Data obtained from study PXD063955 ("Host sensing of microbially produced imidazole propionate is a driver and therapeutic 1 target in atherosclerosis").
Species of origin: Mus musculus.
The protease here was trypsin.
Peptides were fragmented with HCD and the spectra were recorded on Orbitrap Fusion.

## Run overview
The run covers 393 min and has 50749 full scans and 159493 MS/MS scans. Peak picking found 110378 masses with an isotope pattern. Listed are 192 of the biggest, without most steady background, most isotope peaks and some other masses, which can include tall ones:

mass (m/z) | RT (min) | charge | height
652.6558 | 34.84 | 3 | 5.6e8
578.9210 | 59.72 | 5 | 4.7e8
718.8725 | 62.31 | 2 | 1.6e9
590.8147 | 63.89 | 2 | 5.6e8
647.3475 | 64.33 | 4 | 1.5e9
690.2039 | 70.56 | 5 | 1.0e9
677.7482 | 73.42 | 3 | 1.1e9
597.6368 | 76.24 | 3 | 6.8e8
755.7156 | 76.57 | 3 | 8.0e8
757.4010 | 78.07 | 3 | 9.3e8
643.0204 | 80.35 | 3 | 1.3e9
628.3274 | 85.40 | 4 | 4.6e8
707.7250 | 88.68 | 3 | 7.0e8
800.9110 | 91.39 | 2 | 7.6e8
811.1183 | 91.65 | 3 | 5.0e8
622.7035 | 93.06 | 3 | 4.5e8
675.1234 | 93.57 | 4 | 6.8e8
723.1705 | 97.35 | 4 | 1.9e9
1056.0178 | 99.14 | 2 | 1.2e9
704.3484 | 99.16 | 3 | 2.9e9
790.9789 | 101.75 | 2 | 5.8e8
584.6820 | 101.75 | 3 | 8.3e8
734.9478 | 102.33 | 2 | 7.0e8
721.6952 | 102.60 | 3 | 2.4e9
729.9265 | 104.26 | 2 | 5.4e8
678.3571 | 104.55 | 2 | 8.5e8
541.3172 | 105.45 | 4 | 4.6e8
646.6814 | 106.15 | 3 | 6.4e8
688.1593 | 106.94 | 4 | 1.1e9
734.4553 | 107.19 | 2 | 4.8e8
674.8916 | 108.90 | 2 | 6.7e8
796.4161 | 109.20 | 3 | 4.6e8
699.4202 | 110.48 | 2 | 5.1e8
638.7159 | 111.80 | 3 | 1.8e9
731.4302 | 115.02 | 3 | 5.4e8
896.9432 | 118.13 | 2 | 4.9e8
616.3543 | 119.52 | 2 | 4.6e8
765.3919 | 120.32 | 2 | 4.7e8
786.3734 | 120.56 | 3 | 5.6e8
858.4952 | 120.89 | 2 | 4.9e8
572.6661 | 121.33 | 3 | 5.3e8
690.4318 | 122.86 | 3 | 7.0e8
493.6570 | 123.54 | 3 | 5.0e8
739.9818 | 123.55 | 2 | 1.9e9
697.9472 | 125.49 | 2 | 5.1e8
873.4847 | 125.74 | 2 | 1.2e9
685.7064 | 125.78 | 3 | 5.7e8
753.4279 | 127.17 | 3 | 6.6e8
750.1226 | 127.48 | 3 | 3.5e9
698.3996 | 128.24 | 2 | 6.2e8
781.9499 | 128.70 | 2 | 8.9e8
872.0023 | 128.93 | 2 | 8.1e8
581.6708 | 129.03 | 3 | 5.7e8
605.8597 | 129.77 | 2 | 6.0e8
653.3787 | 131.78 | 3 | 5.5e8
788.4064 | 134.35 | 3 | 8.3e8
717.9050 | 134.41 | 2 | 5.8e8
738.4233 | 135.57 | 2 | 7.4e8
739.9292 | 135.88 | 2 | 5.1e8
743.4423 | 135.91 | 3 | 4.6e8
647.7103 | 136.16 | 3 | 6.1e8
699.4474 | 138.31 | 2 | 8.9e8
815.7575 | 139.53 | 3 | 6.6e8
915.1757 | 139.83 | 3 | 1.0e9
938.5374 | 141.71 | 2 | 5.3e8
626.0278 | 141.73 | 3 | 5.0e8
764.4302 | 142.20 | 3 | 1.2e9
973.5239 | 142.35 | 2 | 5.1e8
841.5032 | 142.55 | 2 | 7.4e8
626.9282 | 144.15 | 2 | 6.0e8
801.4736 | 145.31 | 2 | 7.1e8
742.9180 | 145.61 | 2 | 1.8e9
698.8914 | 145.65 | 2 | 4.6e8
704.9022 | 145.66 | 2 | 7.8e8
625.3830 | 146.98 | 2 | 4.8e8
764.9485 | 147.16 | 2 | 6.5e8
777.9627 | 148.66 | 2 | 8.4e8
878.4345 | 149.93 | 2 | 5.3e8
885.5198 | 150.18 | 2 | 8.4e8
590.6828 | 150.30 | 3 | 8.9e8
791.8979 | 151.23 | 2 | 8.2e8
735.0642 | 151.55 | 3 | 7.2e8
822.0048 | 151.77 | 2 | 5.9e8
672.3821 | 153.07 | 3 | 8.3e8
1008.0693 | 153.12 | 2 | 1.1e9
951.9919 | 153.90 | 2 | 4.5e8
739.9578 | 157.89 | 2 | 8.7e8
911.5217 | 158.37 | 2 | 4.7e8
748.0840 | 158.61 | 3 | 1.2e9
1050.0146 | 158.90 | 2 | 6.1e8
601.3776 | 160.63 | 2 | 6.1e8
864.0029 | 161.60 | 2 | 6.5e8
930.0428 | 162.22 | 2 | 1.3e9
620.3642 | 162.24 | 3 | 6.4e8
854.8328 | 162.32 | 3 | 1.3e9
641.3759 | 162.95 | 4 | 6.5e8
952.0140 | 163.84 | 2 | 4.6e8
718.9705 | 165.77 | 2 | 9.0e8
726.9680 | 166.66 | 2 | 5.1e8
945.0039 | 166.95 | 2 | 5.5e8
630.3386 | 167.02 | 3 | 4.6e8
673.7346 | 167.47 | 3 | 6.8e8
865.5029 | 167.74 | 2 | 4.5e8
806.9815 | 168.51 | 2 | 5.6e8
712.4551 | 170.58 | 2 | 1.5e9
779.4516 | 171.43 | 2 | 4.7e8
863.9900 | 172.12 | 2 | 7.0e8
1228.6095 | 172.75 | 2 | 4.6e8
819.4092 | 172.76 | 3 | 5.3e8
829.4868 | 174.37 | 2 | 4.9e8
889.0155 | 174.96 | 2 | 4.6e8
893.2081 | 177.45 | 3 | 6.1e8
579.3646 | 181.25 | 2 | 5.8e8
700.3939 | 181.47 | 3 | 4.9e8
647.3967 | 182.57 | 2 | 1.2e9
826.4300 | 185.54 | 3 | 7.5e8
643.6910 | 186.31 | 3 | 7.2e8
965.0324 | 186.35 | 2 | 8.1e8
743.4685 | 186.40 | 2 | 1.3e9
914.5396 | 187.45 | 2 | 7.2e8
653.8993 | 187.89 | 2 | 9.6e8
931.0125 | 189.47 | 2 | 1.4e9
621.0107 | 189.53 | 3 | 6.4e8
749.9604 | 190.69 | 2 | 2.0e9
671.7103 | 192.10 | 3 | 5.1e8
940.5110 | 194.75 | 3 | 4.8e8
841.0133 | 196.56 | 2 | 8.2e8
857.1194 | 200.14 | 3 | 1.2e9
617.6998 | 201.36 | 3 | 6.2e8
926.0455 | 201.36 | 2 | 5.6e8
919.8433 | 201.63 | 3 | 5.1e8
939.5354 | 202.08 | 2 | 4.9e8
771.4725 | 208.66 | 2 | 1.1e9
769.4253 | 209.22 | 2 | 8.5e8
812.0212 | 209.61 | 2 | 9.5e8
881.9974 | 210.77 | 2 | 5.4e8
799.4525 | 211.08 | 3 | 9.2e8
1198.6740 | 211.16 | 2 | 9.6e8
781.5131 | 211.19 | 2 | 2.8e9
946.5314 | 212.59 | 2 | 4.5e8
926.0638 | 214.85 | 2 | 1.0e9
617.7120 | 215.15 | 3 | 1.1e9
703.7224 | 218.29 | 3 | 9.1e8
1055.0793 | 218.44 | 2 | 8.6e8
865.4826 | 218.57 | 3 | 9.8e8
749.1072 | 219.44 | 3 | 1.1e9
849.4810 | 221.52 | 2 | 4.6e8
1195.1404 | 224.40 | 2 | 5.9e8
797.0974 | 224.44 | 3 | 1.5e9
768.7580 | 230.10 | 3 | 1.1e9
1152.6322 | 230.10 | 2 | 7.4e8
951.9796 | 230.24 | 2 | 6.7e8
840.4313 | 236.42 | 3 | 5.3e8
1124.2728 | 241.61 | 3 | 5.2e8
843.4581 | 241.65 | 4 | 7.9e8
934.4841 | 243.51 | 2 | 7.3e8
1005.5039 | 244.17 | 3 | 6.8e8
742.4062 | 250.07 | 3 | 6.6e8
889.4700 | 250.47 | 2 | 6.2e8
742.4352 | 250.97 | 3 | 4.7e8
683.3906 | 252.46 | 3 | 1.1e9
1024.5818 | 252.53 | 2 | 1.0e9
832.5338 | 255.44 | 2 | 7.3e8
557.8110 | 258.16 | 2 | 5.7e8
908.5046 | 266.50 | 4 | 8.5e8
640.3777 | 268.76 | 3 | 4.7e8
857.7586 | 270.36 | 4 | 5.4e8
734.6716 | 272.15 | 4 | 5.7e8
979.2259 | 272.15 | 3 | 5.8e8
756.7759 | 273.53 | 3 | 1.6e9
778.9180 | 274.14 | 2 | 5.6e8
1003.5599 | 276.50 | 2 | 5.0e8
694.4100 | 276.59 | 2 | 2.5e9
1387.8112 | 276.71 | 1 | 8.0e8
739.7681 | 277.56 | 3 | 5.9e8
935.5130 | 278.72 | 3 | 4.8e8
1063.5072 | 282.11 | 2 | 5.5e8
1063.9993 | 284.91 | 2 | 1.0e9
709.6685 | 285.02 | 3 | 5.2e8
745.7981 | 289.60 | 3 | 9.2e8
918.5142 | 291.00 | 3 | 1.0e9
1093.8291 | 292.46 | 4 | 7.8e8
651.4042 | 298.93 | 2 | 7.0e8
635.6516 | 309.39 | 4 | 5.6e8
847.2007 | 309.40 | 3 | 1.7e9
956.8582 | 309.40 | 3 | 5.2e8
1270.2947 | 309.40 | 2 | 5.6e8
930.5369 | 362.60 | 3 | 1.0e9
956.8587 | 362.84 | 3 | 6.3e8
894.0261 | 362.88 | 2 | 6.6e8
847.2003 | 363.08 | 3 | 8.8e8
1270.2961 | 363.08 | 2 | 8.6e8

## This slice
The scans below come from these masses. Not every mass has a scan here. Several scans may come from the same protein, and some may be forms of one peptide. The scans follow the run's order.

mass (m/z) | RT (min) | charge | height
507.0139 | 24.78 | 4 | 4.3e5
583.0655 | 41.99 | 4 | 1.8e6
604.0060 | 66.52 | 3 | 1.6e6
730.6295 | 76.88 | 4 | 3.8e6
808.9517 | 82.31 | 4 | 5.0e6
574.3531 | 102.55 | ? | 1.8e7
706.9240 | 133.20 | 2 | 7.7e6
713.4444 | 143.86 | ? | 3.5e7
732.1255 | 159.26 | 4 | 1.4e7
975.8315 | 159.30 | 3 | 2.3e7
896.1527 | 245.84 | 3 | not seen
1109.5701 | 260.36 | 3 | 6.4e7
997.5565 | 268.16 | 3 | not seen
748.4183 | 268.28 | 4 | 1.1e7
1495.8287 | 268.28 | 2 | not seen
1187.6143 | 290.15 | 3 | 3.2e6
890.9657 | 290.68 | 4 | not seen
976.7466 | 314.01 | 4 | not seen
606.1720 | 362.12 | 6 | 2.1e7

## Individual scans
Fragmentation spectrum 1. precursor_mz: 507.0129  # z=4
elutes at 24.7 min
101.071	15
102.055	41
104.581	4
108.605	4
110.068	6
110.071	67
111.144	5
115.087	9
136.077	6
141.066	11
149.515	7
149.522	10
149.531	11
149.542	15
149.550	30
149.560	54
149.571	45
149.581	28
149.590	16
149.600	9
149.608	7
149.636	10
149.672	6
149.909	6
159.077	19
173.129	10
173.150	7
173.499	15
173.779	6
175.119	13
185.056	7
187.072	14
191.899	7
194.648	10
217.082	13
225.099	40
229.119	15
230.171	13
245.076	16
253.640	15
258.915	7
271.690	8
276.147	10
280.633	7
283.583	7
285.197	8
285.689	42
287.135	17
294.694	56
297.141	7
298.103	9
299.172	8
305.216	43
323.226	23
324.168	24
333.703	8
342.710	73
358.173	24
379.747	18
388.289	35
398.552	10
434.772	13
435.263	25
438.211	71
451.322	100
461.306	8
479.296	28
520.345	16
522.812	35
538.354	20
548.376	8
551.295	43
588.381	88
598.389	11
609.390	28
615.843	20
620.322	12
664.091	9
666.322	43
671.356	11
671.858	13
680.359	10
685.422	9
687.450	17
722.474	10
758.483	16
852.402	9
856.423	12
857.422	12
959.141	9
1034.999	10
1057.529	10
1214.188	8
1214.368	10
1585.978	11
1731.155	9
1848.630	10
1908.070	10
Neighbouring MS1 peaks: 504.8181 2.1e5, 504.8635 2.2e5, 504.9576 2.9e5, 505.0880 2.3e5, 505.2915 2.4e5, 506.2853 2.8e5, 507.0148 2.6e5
Interpretation: HSVNLDEGESAQAVHK[TMTpro] (confidence 99%)
Protein: Proliferation marker protein Ki-67 (Mki67, E9PVX6)
Fragment annotation:
ion	m/z
y1	451.322
y2	588.381
y2 2+	294.694
y3	687.450
y4	758.483
y4 2+	379.747
y6 2+	479.296
y7 2+	522.812
y9 2+	615.843
y10 2+	680.359
b2	225.099
b3	324.168
b4	438.211
b5	551.295
b6	666.322
y5-NH3 2+	435.263
y10-H2O 2+	671.356
y10-NH3 2+	671.858
SAQ internal	287.135
QAV internal	299.172
SAQA internal	358.173
imm. Q	101.071
imm. E	102.055
imm. H	110.071
tag ion	305.216

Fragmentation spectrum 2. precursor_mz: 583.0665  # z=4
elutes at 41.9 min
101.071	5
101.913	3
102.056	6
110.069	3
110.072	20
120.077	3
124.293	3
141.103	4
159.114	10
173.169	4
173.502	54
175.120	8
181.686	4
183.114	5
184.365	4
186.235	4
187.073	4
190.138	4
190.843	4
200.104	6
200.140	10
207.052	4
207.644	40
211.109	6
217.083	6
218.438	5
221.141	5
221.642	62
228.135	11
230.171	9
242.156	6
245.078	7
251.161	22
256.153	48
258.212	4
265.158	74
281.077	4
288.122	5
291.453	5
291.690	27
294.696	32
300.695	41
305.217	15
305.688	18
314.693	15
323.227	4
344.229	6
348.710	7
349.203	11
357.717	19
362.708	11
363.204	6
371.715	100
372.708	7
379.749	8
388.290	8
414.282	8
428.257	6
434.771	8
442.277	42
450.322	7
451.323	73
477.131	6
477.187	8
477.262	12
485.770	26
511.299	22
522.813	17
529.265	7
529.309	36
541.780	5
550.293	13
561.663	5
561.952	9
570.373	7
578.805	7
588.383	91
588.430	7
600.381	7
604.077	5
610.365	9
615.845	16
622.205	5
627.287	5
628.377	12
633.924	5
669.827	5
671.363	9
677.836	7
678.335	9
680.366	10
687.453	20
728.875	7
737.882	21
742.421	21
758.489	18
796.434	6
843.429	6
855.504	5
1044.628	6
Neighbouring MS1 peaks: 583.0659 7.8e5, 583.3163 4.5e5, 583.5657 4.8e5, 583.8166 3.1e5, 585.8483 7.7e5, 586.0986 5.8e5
Against scan 1, the neutral mass is about 304.21 Da heavier. Recurring here: scan 1's y2, y2 2+, y3, y4, y4 2+, y7 2+, y9 2+ and y10 2+. Moved by the same mass: that scan's b2 to 529.309, b3 to 628.377, b4 to 742.421, b5 to 855.504.
Interpretation: [TMTpro]-HSVNLDEGESAQAVHK[TMTpro] (confidence 99%)
Protein: Proliferation marker protein Ki-67 (Mki67, E9PVX6)
Fragment annotation:
ion	m/z
y1	451.323
y2	588.383
y2 2+	294.696
y3	687.453
y3 2+	344.229
y4	758.489
y4 2+	379.749
y7	1044.628
y7 2+	522.813
y9 2+	615.845
y10 2+	680.366
y11 2+	737.882
b1	442.277
b1 2+	221.642
b2	529.309
b2 2+	265.158
b3	628.377
b3 2+	314.693
b4	742.421
b4 2+	371.715
b5	855.504
b5 2+	428.257
b6 2+	485.770
b7 2+	550.293
b8 2+	578.805
y2-H2O	570.373
y10-H2O 2+	671.363
y11-H2O 2+	728.875
b2-H2O	511.299
b2-H2O 2+	256.153
b3-H2O	610.365
b3-H2O 2+	305.688
b4-H2O 2+	362.708
b4-NH3 2+	363.204
b6-NH3 2+	477.262
b7-NH3 2+	541.780
b10-H2O 2+	677.836
b10-NH3 2+	678.335
a1	414.282
a3	600.381
EG internal	187.073
AQ internal	200.104
NL-CO internal	200.140
ES internal	217.083
NL internal	228.135
DE internal	245.078
ESA internal	288.122
imm. Q	101.071
imm. E	102.056
imm. H	110.072
tag ion	305.217

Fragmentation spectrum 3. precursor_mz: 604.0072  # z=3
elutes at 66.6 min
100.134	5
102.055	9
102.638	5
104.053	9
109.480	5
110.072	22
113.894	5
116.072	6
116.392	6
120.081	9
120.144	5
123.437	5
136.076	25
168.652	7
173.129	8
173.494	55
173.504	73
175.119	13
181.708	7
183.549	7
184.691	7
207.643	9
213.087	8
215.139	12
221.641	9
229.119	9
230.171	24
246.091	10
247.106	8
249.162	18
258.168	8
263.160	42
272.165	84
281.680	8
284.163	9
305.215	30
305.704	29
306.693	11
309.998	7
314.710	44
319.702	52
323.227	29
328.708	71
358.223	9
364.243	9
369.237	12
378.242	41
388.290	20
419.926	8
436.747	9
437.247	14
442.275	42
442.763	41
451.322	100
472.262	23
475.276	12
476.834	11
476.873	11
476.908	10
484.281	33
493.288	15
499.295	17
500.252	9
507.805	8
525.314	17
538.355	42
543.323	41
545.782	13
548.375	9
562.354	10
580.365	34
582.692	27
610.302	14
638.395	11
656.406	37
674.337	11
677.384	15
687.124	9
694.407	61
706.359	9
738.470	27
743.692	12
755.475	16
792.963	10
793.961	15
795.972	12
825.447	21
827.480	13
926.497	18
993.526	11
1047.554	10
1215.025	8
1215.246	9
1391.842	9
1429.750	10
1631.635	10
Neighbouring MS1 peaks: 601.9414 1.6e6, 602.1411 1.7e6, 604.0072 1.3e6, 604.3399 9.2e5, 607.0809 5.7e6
Interpretation: [TMTpro]-HTLVETMNEK[TMTpro] (confidence 99%)
Protein: Proliferation marker protein Ki-67 (Mki67, E9PVX6)
Fragment annotation:
ion	m/z
y1	451.322
y2	580.365
y3	694.407
y4	825.447
y5	926.497
b1	442.275
b1 2+	221.641
b2	543.323
b2 2+	272.165
b3	656.406
b3 2+	328.708
b4	755.475
b4 2+	378.242
b5 2+	442.763
b6 2+	493.288
y2-H2O	562.354
y2-H2O 2+	281.680
y3-NH3	677.384
b2-H2O	525.314
b2-H2O 2+	263.160
b3-H2O	638.395
b3-H2O 2+	319.702
b4-H2O 2+	369.237
b6-H2O 2+	484.281
TL internal	215.139
VE internal	229.119
MN internal	246.091
imm. E	102.055
imm. M	104.053
imm. H	110.072
tag ion	305.215

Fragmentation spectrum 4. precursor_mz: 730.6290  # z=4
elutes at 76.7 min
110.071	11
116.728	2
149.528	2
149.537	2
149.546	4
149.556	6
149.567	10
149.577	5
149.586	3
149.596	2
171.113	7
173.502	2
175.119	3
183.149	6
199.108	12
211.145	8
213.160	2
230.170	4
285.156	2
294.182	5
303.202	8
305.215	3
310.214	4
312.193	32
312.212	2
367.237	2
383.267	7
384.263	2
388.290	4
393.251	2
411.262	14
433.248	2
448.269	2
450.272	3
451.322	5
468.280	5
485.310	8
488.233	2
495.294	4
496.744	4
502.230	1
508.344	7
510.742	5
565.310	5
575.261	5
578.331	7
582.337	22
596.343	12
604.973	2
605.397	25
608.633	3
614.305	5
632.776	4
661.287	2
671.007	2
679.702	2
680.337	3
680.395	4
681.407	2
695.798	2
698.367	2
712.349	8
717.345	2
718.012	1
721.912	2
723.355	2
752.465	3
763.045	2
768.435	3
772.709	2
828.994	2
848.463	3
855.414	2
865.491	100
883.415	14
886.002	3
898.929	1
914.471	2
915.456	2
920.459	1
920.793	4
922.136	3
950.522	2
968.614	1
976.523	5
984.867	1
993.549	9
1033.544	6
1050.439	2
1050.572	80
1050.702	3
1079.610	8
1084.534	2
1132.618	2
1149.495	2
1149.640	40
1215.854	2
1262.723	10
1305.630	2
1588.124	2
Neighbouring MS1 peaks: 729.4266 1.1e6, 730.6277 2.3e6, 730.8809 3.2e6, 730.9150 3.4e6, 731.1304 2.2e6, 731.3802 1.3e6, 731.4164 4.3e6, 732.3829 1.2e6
Interpretation: [TMTpro]-YEDGNHEDGSK[TMTpro]PTEFPGK[TMTpro] (confidence 99%)
Protein: Proliferation marker protein Ki-67 (Mki67, E9PVX6)
Fragment annotation:
ion	m/z
y1	451.322
y2	508.344
y3	605.397
y3 2+	303.202
y4	752.465
y7	1079.610
y11 2+	886.002
y12 2+	950.522
y13 3+	679.702
b1	468.280
b3	712.349
b5	883.415
b6 2+	510.742
b7 2+	575.261
b8 2+	632.776
b9 2+	661.287
b11 3+	614.305
b13 3+	680.337
b14 2+	1084.534
b14 3+	723.355
b6-NH3 2+	502.230
b10-H2O 2+	695.798
a5	855.414
imm. H	110.071
tag ion	305.215

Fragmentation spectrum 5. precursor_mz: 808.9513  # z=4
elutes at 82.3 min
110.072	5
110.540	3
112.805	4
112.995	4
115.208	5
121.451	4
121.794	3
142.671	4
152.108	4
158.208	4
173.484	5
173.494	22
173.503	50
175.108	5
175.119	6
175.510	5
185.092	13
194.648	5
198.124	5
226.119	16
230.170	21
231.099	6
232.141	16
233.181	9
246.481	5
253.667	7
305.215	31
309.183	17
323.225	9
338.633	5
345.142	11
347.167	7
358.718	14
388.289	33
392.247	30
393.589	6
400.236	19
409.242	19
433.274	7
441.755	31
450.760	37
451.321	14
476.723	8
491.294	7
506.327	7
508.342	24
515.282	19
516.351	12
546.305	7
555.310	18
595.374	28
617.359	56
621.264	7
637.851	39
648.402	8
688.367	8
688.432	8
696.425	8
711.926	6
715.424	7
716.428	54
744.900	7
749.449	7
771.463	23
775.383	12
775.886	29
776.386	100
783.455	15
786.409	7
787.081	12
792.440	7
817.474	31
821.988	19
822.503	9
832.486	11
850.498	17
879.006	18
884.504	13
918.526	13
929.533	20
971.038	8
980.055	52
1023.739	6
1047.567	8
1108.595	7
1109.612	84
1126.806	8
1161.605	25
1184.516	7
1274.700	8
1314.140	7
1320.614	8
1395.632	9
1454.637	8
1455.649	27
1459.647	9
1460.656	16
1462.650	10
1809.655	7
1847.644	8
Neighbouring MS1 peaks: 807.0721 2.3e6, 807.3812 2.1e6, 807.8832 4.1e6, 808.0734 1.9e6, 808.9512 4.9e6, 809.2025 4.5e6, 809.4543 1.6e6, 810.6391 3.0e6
Interpretation: [TMTpro]-SPQVTTENITTNTK[TMTpro]PQTSTSGK[TMTpro] (confidence 99%)
Protein: Proliferation marker protein Ki-67 (Mki67, E9PVX6)
Fragment annotation:
ion	m/z
y1	451.321
y2	508.342
y3	595.374
y4	696.425
y5	783.455
y6	884.504
y8	1109.612
y8 2+	555.310
y9 2+	771.463
y10 2+	821.988
y11 2+	879.006
y12 2+	929.533
y13 2+	980.055
b1	392.247
b3	617.359
b4	716.428
b5	817.474
b6	918.526
b7	1047.567
b8	1161.605
b9	1274.700
y8-H2O 2+	546.305
a4	688.432
TEN internal	345.142
NTK[TMTpro] internal	648.402
TNTK[TMTpro] internal	749.449
tag ion	305.215

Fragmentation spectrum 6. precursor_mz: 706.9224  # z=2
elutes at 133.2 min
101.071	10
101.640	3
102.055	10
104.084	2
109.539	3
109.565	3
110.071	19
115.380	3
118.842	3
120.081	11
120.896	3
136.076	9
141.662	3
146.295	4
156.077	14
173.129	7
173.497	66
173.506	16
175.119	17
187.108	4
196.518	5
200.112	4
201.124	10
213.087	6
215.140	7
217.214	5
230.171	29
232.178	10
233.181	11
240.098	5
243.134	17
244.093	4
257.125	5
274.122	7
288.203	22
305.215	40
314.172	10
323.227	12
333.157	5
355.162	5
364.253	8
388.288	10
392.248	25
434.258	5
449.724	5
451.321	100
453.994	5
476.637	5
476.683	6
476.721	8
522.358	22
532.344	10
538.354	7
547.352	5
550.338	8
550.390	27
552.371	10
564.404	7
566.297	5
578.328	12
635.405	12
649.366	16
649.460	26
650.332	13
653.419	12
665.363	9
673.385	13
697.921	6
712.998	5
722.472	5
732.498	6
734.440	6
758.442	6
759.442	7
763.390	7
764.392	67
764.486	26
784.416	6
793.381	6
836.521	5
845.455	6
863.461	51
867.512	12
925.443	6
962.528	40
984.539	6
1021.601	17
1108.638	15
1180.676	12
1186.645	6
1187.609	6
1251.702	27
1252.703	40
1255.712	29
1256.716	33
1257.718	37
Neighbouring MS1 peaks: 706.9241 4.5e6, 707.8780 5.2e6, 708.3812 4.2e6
Interpretation: [TMTpro]-SWADVVK[TMTpro] (confidence 99%)
Protein: Proliferation marker protein Ki-67 (Mki67, E9PVX6)
Fragment annotation:
ion	m/z
y1	451.321
y2	550.390
y3	649.460
y4	764.486
y6	1021.601
b1	392.248
b2	578.328
b3	649.366
b4	764.392
b5	863.461
b6	962.528
b5-H2O	845.455
a1	364.253
a2	550.338
p-H2O 2+	697.921
DVV internal	314.172
tag ion	305.215

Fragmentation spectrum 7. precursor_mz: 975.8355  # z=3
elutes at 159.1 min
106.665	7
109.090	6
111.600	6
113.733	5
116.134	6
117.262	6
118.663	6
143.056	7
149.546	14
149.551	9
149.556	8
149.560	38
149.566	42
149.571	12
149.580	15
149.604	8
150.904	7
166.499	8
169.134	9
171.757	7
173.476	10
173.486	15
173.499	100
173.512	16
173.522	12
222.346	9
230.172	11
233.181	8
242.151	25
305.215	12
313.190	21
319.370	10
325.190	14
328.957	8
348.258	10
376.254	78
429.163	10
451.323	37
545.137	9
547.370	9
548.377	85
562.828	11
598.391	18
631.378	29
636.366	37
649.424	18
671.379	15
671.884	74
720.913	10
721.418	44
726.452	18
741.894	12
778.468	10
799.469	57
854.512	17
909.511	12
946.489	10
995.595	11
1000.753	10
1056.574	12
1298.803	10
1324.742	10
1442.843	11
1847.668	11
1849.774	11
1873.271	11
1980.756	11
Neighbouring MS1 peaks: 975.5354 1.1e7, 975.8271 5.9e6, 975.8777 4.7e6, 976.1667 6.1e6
Interpretation: [TMTpro]-APGTPAPVQEENDSTAFMETPK[TMTpro] (confidence 90%)
Protein: Proliferation marker protein Ki-67 (Mki67, E9PVX6)
Fragment annotation:
ion	m/z
y1	451.323
y2	548.377
y3	649.424
y4	778.468
y5	909.511
y6	1056.574
b1	376.254
b4	631.378
b6	799.469
b8	995.595
a1	348.258
PVQ internal	325.190
tag ion	305.215

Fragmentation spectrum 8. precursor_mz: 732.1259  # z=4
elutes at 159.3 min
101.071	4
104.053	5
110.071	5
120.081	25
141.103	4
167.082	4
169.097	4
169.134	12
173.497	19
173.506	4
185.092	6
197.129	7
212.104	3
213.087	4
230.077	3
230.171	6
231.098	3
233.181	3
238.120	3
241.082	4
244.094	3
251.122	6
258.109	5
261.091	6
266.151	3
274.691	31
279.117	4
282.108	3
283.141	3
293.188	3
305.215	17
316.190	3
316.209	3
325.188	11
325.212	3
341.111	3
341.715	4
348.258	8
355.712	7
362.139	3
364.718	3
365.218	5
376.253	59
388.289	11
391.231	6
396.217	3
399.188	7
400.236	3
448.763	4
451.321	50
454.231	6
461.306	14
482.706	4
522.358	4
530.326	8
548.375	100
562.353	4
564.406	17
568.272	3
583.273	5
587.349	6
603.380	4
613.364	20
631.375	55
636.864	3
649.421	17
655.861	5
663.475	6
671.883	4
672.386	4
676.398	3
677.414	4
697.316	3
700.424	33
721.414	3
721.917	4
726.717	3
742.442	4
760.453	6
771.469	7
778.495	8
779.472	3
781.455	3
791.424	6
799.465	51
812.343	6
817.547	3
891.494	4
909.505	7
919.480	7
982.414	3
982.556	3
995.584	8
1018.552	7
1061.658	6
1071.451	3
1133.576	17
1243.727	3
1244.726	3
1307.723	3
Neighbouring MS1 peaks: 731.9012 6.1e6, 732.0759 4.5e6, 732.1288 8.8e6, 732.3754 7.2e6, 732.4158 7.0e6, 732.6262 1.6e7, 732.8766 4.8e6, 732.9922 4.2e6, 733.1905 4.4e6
The same neutral mass as scan 7, at another charge and at about the same time. The peaks in common include scan 7's b1, b4, b6, b8, y1, y2, y3 and y5.
Interpretation: [TMTpro]-APGTPAPVQEENDSTAFMETPK[TMTpro] (confidence 90%)
Protein: Proliferation marker protein Ki-67 (Mki67, E9PVX6)
Fragment annotation:
ion	m/z
y1	451.321
y2	548.375
y2 2+	274.691
y3	649.421
y3 2+	325.212
y5	909.505
b1	376.253
b3	530.326
b4	631.375
b6	799.465
b8	995.584
y3-H2O 2+	316.209
y4-H2O	760.453
y5-H2O	891.494
b4-H2O	613.364
b6-H2O	781.455
a1	348.258
a4	603.380
a6	771.469
PA-CO internal	141.103
PA internal	169.097
PV-CO internal	169.134
PV internal	197.129
ET-H2O internal	213.087
ND internal	230.077
ET internal	231.098
EN internal	244.094
FM-CO internal	251.122
QE internal	258.109
ME internal	261.091
PAP internal	266.151
FM internal	279.117
PVQ internal	325.188
MET internal	362.139
PAPV internal	365.218
PVQE internal	454.231
PVQEE internal	583.273
PVQEEN internal	697.316
imm. Q	101.071
imm. M	104.053
imm. F	120.081
tag ion	305.215

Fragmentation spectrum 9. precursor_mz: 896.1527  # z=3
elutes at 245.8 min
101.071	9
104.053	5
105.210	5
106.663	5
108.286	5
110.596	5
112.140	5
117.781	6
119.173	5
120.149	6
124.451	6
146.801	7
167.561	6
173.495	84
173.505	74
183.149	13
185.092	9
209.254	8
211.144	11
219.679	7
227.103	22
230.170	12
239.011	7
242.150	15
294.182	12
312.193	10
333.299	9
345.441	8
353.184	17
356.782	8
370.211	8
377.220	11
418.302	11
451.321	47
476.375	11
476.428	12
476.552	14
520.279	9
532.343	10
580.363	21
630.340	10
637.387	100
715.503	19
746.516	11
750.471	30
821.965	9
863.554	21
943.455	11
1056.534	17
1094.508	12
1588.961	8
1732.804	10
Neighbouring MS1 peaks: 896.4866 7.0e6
Interpretation: QLQVTNSGDIPEPITTEILGEK[TMTpro] (confidence 90%)
Protein: Proliferation marker protein Ki-67 (Mki67, E9PVX6)
Fragment annotation:
ion	m/z
y1	451.321
y2	580.363
y3	637.387
y4	750.471
y5	863.554
b2	242.150
b3	370.211
b9	943.455
b10	1056.534
b3-NH3	353.184
a1	101.071
PIT-H2O internal	294.182
PIT internal	312.193

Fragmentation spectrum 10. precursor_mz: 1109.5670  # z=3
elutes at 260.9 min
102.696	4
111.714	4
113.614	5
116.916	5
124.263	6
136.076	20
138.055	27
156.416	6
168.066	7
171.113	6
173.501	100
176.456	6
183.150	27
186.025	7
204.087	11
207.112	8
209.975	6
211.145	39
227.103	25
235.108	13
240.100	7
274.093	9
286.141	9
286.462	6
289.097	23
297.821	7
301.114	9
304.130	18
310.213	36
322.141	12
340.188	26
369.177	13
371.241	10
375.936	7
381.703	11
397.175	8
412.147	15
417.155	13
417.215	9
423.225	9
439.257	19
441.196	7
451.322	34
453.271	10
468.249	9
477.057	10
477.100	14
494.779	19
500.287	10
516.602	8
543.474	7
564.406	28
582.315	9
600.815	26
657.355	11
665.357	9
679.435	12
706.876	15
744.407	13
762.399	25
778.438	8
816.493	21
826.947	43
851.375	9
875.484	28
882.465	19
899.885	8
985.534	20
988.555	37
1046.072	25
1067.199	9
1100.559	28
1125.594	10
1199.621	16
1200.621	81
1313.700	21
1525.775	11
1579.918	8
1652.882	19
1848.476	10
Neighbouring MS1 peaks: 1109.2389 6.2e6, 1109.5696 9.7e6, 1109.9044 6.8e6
Interpretation: [TMTpro]-EQEAILYNFSSTNPTQVN[Deamidated]GVTIDEPVR (confidence 90%)
Protein: Proliferation marker protein Ki-67 (Mki67, E9PVX6)
Fragment annotation:
ion	m/z
y3	371.241
y4	500.287
y9	985.534
y10	1100.559
y11	1199.621
y14	1525.775
b4	762.399
b5	875.484
b6	988.555
imm. Y	136.076

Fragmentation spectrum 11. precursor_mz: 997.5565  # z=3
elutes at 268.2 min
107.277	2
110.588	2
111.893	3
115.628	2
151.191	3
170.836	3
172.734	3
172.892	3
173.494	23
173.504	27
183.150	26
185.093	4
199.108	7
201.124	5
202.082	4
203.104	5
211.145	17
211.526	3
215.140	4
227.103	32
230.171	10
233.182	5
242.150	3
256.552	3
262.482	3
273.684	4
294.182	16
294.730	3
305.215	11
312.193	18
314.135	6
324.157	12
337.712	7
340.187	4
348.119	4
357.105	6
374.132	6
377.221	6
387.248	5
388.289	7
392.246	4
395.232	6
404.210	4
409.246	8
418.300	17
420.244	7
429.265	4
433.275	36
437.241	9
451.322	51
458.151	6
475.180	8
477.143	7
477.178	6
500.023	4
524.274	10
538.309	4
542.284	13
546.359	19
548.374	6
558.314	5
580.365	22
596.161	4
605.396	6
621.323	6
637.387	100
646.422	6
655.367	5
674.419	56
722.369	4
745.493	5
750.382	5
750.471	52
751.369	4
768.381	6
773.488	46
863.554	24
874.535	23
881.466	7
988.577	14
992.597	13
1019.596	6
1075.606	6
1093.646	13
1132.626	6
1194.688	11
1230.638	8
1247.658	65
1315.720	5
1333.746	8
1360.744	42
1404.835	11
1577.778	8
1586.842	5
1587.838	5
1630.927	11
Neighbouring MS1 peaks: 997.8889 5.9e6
Compared with scan 9, this peptide measures about 304.21 Da heavier. Recurring here: scan 9's y1, y2, y3, y4 and y5. Moved by the same mass: scan 9's b2 to 546.359, b3 to 674.419, b9 to 1247.658, b10 to 1360.744.
Interpretation: [TMTpro]-QLQVTNSGDIPEPITTEILGEK[TMTpro] (confidence 99%)
Protein: Proliferation marker protein Ki-67 (Mki67, E9PVX6)
Fragment annotation:
ion	m/z
y1	451.322
y2	580.365
y3	637.387
y4	750.471
y5	863.554
y6	992.597
y7	1093.646
y8	1194.688
y10	1404.835
y12	1630.927
b1	433.275
b2	546.359
b3	674.419
b4	773.488
b5	874.535
b6	988.577
b7	1075.606
b8	1132.626
b9	1247.658
b10	1360.744
b12	1586.842
b9-NH3	1230.638
a3	646.422
a4	745.493
IP-CO internal	183.150
TT-H2O internal	185.093
PE-CO internal	199.108
VT internal	201.124
NS internal	202.082
TT internal	203.104
IP internal	211.145
IT internal	215.140
PE internal	227.103
LQ internal	242.150
PIT-H2O internal	294.182
PIT internal	312.193
PEP internal	324.157
IPE internal	340.187
NSGD internal	374.132
IPEP internal	437.241
PITTE internal	542.284
PITTEI internal	655.367
tag ion	305.215
b12 isotope	1587.838

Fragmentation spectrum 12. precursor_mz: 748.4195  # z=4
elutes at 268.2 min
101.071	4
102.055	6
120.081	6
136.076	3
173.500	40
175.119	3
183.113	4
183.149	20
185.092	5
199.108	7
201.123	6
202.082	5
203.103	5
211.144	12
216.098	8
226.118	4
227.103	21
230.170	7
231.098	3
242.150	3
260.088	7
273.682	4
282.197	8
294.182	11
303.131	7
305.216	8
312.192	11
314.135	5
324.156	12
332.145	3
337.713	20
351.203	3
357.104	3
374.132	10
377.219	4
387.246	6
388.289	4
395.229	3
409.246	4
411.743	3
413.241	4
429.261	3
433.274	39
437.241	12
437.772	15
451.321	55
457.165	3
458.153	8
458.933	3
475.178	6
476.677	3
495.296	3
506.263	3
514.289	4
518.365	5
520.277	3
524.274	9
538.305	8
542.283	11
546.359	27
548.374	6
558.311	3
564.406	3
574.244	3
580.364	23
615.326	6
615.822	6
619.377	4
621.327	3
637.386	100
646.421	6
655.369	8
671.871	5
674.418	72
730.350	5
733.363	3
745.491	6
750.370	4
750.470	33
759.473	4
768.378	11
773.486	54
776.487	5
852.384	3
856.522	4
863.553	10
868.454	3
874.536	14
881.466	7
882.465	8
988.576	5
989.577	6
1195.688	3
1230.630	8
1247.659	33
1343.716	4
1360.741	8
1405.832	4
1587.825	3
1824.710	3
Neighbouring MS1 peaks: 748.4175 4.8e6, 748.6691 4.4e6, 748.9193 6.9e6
Same neutral mass as scan 11, in a different charge state and at about the same time. Shared peaks include that scan's b6, b9, b10, y1, y2, y3, y4 and y5.
Interpretation: [TMTpro]-QLQVTNSGDIPEPITTEILGEK[TMTpro] (confidence 99%)
Protein: Proliferation marker protein Ki-67 (Mki67, E9PVX6)
Fragment annotation:
ion	m/z
y1	451.321
y2	580.364
y3	637.386
y4	750.470
y5	863.553
b1	433.274
b2	546.359
b3	674.418
b4	773.486
b5	874.536
b6	988.576
b9	1247.659
b10	1360.741
y3-H2O	619.377
b5-H2O	856.522
b9-NH3	1230.630
b10-NH3	1343.716
a2	518.365
a3	646.421
a4	745.491
VT-H2O internal	183.113
IP-CO internal	183.149
TT-H2O internal	185.092
PE-CO internal	199.108
VT internal	201.123
NS internal	202.082
TT internal	203.103
IP internal	211.144
TN internal	216.098
PE internal	227.103
TE internal	231.098
LQ internal	242.150
SGD internal	260.088
PIT-H2O internal	294.182
TNS internal	303.131
PIT internal	312.192
TTE-H2O internal	314.135
PEP internal	324.156
TTE internal	332.145
NSGD internal	374.132
PITT internal	413.241
IPEP internal	437.241
PITTE internal	542.283
PITTEI internal	655.369
imm. Q	101.071
imm. E	102.055
tag ion	305.216
b6 isotope	989.577

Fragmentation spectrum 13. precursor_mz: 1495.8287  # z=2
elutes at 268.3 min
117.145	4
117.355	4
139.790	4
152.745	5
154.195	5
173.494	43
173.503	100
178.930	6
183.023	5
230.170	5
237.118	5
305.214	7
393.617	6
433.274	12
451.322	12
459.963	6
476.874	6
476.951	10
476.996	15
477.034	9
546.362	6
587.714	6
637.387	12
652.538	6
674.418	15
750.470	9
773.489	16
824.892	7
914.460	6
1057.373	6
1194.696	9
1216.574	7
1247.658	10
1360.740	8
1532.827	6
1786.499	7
Same neutral mass as scan 11, in a different charge state and at about the same time. Shared peaks include that scan's b3, b4, b9, b10, y1, y3, y4 and y8.
Interpretation: [TMTpro]-QLQVTNSGDIPEPITTEILGEK[TMTpro] (confidence 90%)
Protein: Proliferation marker protein Ki-67 (Mki67, E9PVX6)
Fragment annotation:
ion	m/z
y1	451.322
y3	637.387
y4	750.470
y8	1194.696
b1	433.274
b2	546.362
b3	674.418
b4	773.489
b9	1247.658
b10	1360.740
tag ion	305.214

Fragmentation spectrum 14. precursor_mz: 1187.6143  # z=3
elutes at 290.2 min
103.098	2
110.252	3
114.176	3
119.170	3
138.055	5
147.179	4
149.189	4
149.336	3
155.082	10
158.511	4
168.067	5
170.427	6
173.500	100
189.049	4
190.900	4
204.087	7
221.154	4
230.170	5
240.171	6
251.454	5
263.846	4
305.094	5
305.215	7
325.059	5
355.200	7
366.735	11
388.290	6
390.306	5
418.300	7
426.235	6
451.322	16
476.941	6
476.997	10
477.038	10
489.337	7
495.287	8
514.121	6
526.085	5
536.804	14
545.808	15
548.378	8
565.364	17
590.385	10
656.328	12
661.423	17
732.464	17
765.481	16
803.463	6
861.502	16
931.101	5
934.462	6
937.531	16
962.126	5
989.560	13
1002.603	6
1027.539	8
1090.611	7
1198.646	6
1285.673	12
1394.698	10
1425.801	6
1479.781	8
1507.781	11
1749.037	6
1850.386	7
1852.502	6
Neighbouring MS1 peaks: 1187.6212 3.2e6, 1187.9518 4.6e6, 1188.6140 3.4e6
Interpretation: [TMTpro]-LATAAEQTC[Carbamidomethyl]SGLPGLSSVDISNFGDSINK[TMTpro] (confidence 99%)
Protein: Proliferation marker protein Ki-67 (Mki67, E9PVX6)
Fragment annotation:
ion	m/z
y1	451.322
y2	565.364
y4	765.481
y6	937.531
y8	1198.646
y9	1285.673
y17 2+	1027.539
b1	418.300
b2	489.337
b3	590.385
b4	661.423
b5	732.464
b6	861.502
b7	989.560
b8	1090.611
b11	1394.698
b12	1507.781
a1	390.306
a12	1479.781
C[Carbamidomethyl]SG internal	305.094
SGLP internal	355.200
tag ion	305.215

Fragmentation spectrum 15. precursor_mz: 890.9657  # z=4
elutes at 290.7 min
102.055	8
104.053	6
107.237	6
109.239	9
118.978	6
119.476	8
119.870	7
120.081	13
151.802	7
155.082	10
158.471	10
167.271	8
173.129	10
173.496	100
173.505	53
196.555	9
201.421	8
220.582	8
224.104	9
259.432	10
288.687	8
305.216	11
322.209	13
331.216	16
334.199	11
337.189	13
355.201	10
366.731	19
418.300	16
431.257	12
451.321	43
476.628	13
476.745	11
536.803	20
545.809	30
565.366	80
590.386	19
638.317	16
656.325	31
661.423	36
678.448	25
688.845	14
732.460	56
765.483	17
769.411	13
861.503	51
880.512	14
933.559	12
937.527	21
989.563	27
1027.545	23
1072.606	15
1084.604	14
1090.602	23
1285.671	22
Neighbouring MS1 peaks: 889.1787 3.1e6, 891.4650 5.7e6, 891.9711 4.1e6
The same neutral mass as scan 14, at another charge. The peaks in common include scan 14's b7, b8, y1, y2, y4, y6, y9 and y17 2+.
Interpretation: [TMTpro]-LATAAEQTC[Carbamidomethyl]SGLPGLSSVDISNFGDSINK[TMTpro] (confidence 99%)
Protein: Proliferation marker protein Ki-67 (Mki67, E9PVX6)
Fragment annotation:
ion	m/z
y1	451.321
y2	565.366
y3	678.448
y4	765.483
y5	880.512
y6	937.527
y7	1084.604
y9	1285.671
y17 2+	1027.545
b1	418.300
b3	590.386
b4	661.423
b5	732.460
b6	861.503
b7	989.563
b8	1090.602
y3-NH3 2+	331.216
b8-H2O	1072.606
PG internal	155.082
SGLP internal	355.201
imm. E	102.055
imm. F	120.081
tag ion	305.216

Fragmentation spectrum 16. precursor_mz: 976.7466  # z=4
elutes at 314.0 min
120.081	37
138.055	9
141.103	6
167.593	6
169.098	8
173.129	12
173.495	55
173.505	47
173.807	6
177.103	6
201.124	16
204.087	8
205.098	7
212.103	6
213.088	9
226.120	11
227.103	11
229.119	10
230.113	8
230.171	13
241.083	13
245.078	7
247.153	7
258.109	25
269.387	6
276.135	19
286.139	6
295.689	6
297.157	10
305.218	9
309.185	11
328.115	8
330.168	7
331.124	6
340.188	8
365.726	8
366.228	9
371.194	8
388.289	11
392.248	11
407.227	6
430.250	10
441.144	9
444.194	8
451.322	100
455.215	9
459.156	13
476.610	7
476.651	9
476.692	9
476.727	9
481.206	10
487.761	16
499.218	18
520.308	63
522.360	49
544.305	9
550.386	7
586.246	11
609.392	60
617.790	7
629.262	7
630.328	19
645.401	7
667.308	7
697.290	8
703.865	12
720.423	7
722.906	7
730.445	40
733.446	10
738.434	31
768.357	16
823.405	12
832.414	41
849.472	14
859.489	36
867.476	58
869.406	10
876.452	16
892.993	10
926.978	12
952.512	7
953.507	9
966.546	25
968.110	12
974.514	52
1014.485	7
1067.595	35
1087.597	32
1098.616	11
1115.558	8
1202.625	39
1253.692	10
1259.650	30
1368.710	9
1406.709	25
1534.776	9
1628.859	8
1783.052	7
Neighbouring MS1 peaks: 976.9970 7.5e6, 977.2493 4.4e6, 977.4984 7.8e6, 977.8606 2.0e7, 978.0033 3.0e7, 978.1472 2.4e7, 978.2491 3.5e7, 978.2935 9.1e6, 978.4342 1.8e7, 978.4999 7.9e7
Interpretation: [TMTpro]-SQPLEDLDGFQELFQTPAGASDSVTVEESAK[TMTpro] (confidence 99%)
Protein: Proliferation marker protein Ki-67 (Mki67, E9PVX6)
Fragment annotation:
ion	m/z
y1	451.322
y2	522.360
y3	609.392
y4	738.434
y5	867.476
y6	966.546
y7	1067.595
y9	1253.692
y10	1368.710
y15 2+	876.452
y16 2+	926.978
b1	392.248
b2	520.308
b4	730.445
b5	859.489
b6	974.514
b7	1087.597
b8	1202.625
b9	1259.650
b10	1406.709
b11	1534.776
y4-H2O	720.423
y5-H2O	849.472
PA-CO internal	141.103
PA internal	169.098
VT-CO internal	173.129
GF-CO internal	177.103
VT internal	201.124
GF internal	205.098
QT-H2O internal	212.103
QP internal	226.120
DL internal	229.119
QT internal	230.113
ED internal	245.078
QE internal	258.109
FQ internal	276.135
LDG internal	286.139
PAGA internal	297.157
TVE internal	330.168
GASD internal	331.124
PLE internal	340.188
QEL internal	371.194
PLED internal	455.215
PAGASD internal	499.218
imm. F	120.081
tag ion	305.218

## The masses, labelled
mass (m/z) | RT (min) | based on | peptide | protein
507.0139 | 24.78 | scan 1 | HSVNLDEGESAQAVHK[TMTpro] | Mki67
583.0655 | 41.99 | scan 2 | [TMTpro]-HSVNLDEGESAQAVHK[TMTpro] | Mki67
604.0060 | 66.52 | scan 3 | [TMTpro]-HTLVETMNEK[TMTpro] | Mki67
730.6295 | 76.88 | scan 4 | [TMTpro]-YEDGNHEDGSK[TMTpro]PTEFPGK[TMTpro] | Mki67
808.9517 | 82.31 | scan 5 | [TMTpro]-SPQVTTENITTNTK[TMTpro]PQTSTSGK[TMTpro] | Mki67
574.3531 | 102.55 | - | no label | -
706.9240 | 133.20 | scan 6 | [TMTpro]-SWADVVK[TMTpro] | Mki67
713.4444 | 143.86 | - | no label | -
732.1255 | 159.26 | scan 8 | [TMTpro]-APGTPAPVQEENDSTAFMETPK[TMTpro] | Mki67
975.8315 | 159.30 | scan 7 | [TMTpro]-APGTPAPVQEENDSTAFMETPK[TMTpro] | Mki67
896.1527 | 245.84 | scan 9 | QLQVTNSGDIPEPITTEILGEK[TMTpro] | Mki67
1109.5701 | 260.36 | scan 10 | [TMTpro]-EQEAILYNFSSTNPTQVN[Deamidated]GVTIDEPVR | Mki67
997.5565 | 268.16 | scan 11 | [TMTpro]-QLQVTNSGDIPEPITTEILGEK[TMTpro] | Mki67
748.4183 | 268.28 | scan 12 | [TMTpro]-QLQVTNSGDIPEPITTEILGEK[TMTpro] | Mki67
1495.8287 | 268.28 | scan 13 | [TMTpro]-QLQVTNSGDIPEPITTEILGEK[TMTpro] | Mki67
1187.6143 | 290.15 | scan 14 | [TMTpro]-LATAAEQTC[Carbamidomethyl]SGLPGLSSVDISNFGDSINK[TMTpro] | Mki67
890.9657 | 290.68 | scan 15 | [TMTpro]-LATAAEQTC[Carbamidomethyl]SGLPGLSSVDISNFGDSINK[TMTpro] | Mki67
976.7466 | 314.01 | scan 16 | [TMTpro]-SQPLEDLDGFQELFQTPAGASDSVTVEESAK[TMTpro] | Mki67
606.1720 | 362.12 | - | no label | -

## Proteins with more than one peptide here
- Scans 1, 2, 3, 4, 5, 6, 7, 8, 9, 10, 11, 12, 13, 14, 15 and 16: 10 peptides of Proliferation marker protein Ki-67 (Mki67, E9PVX6). These scans cover residues 55-81, 97-114, 336-351, 427-455, 600-606, 727-748, 822-831, 1000-1021, 1156-1177 and 1200-1230 of its 3177 residues.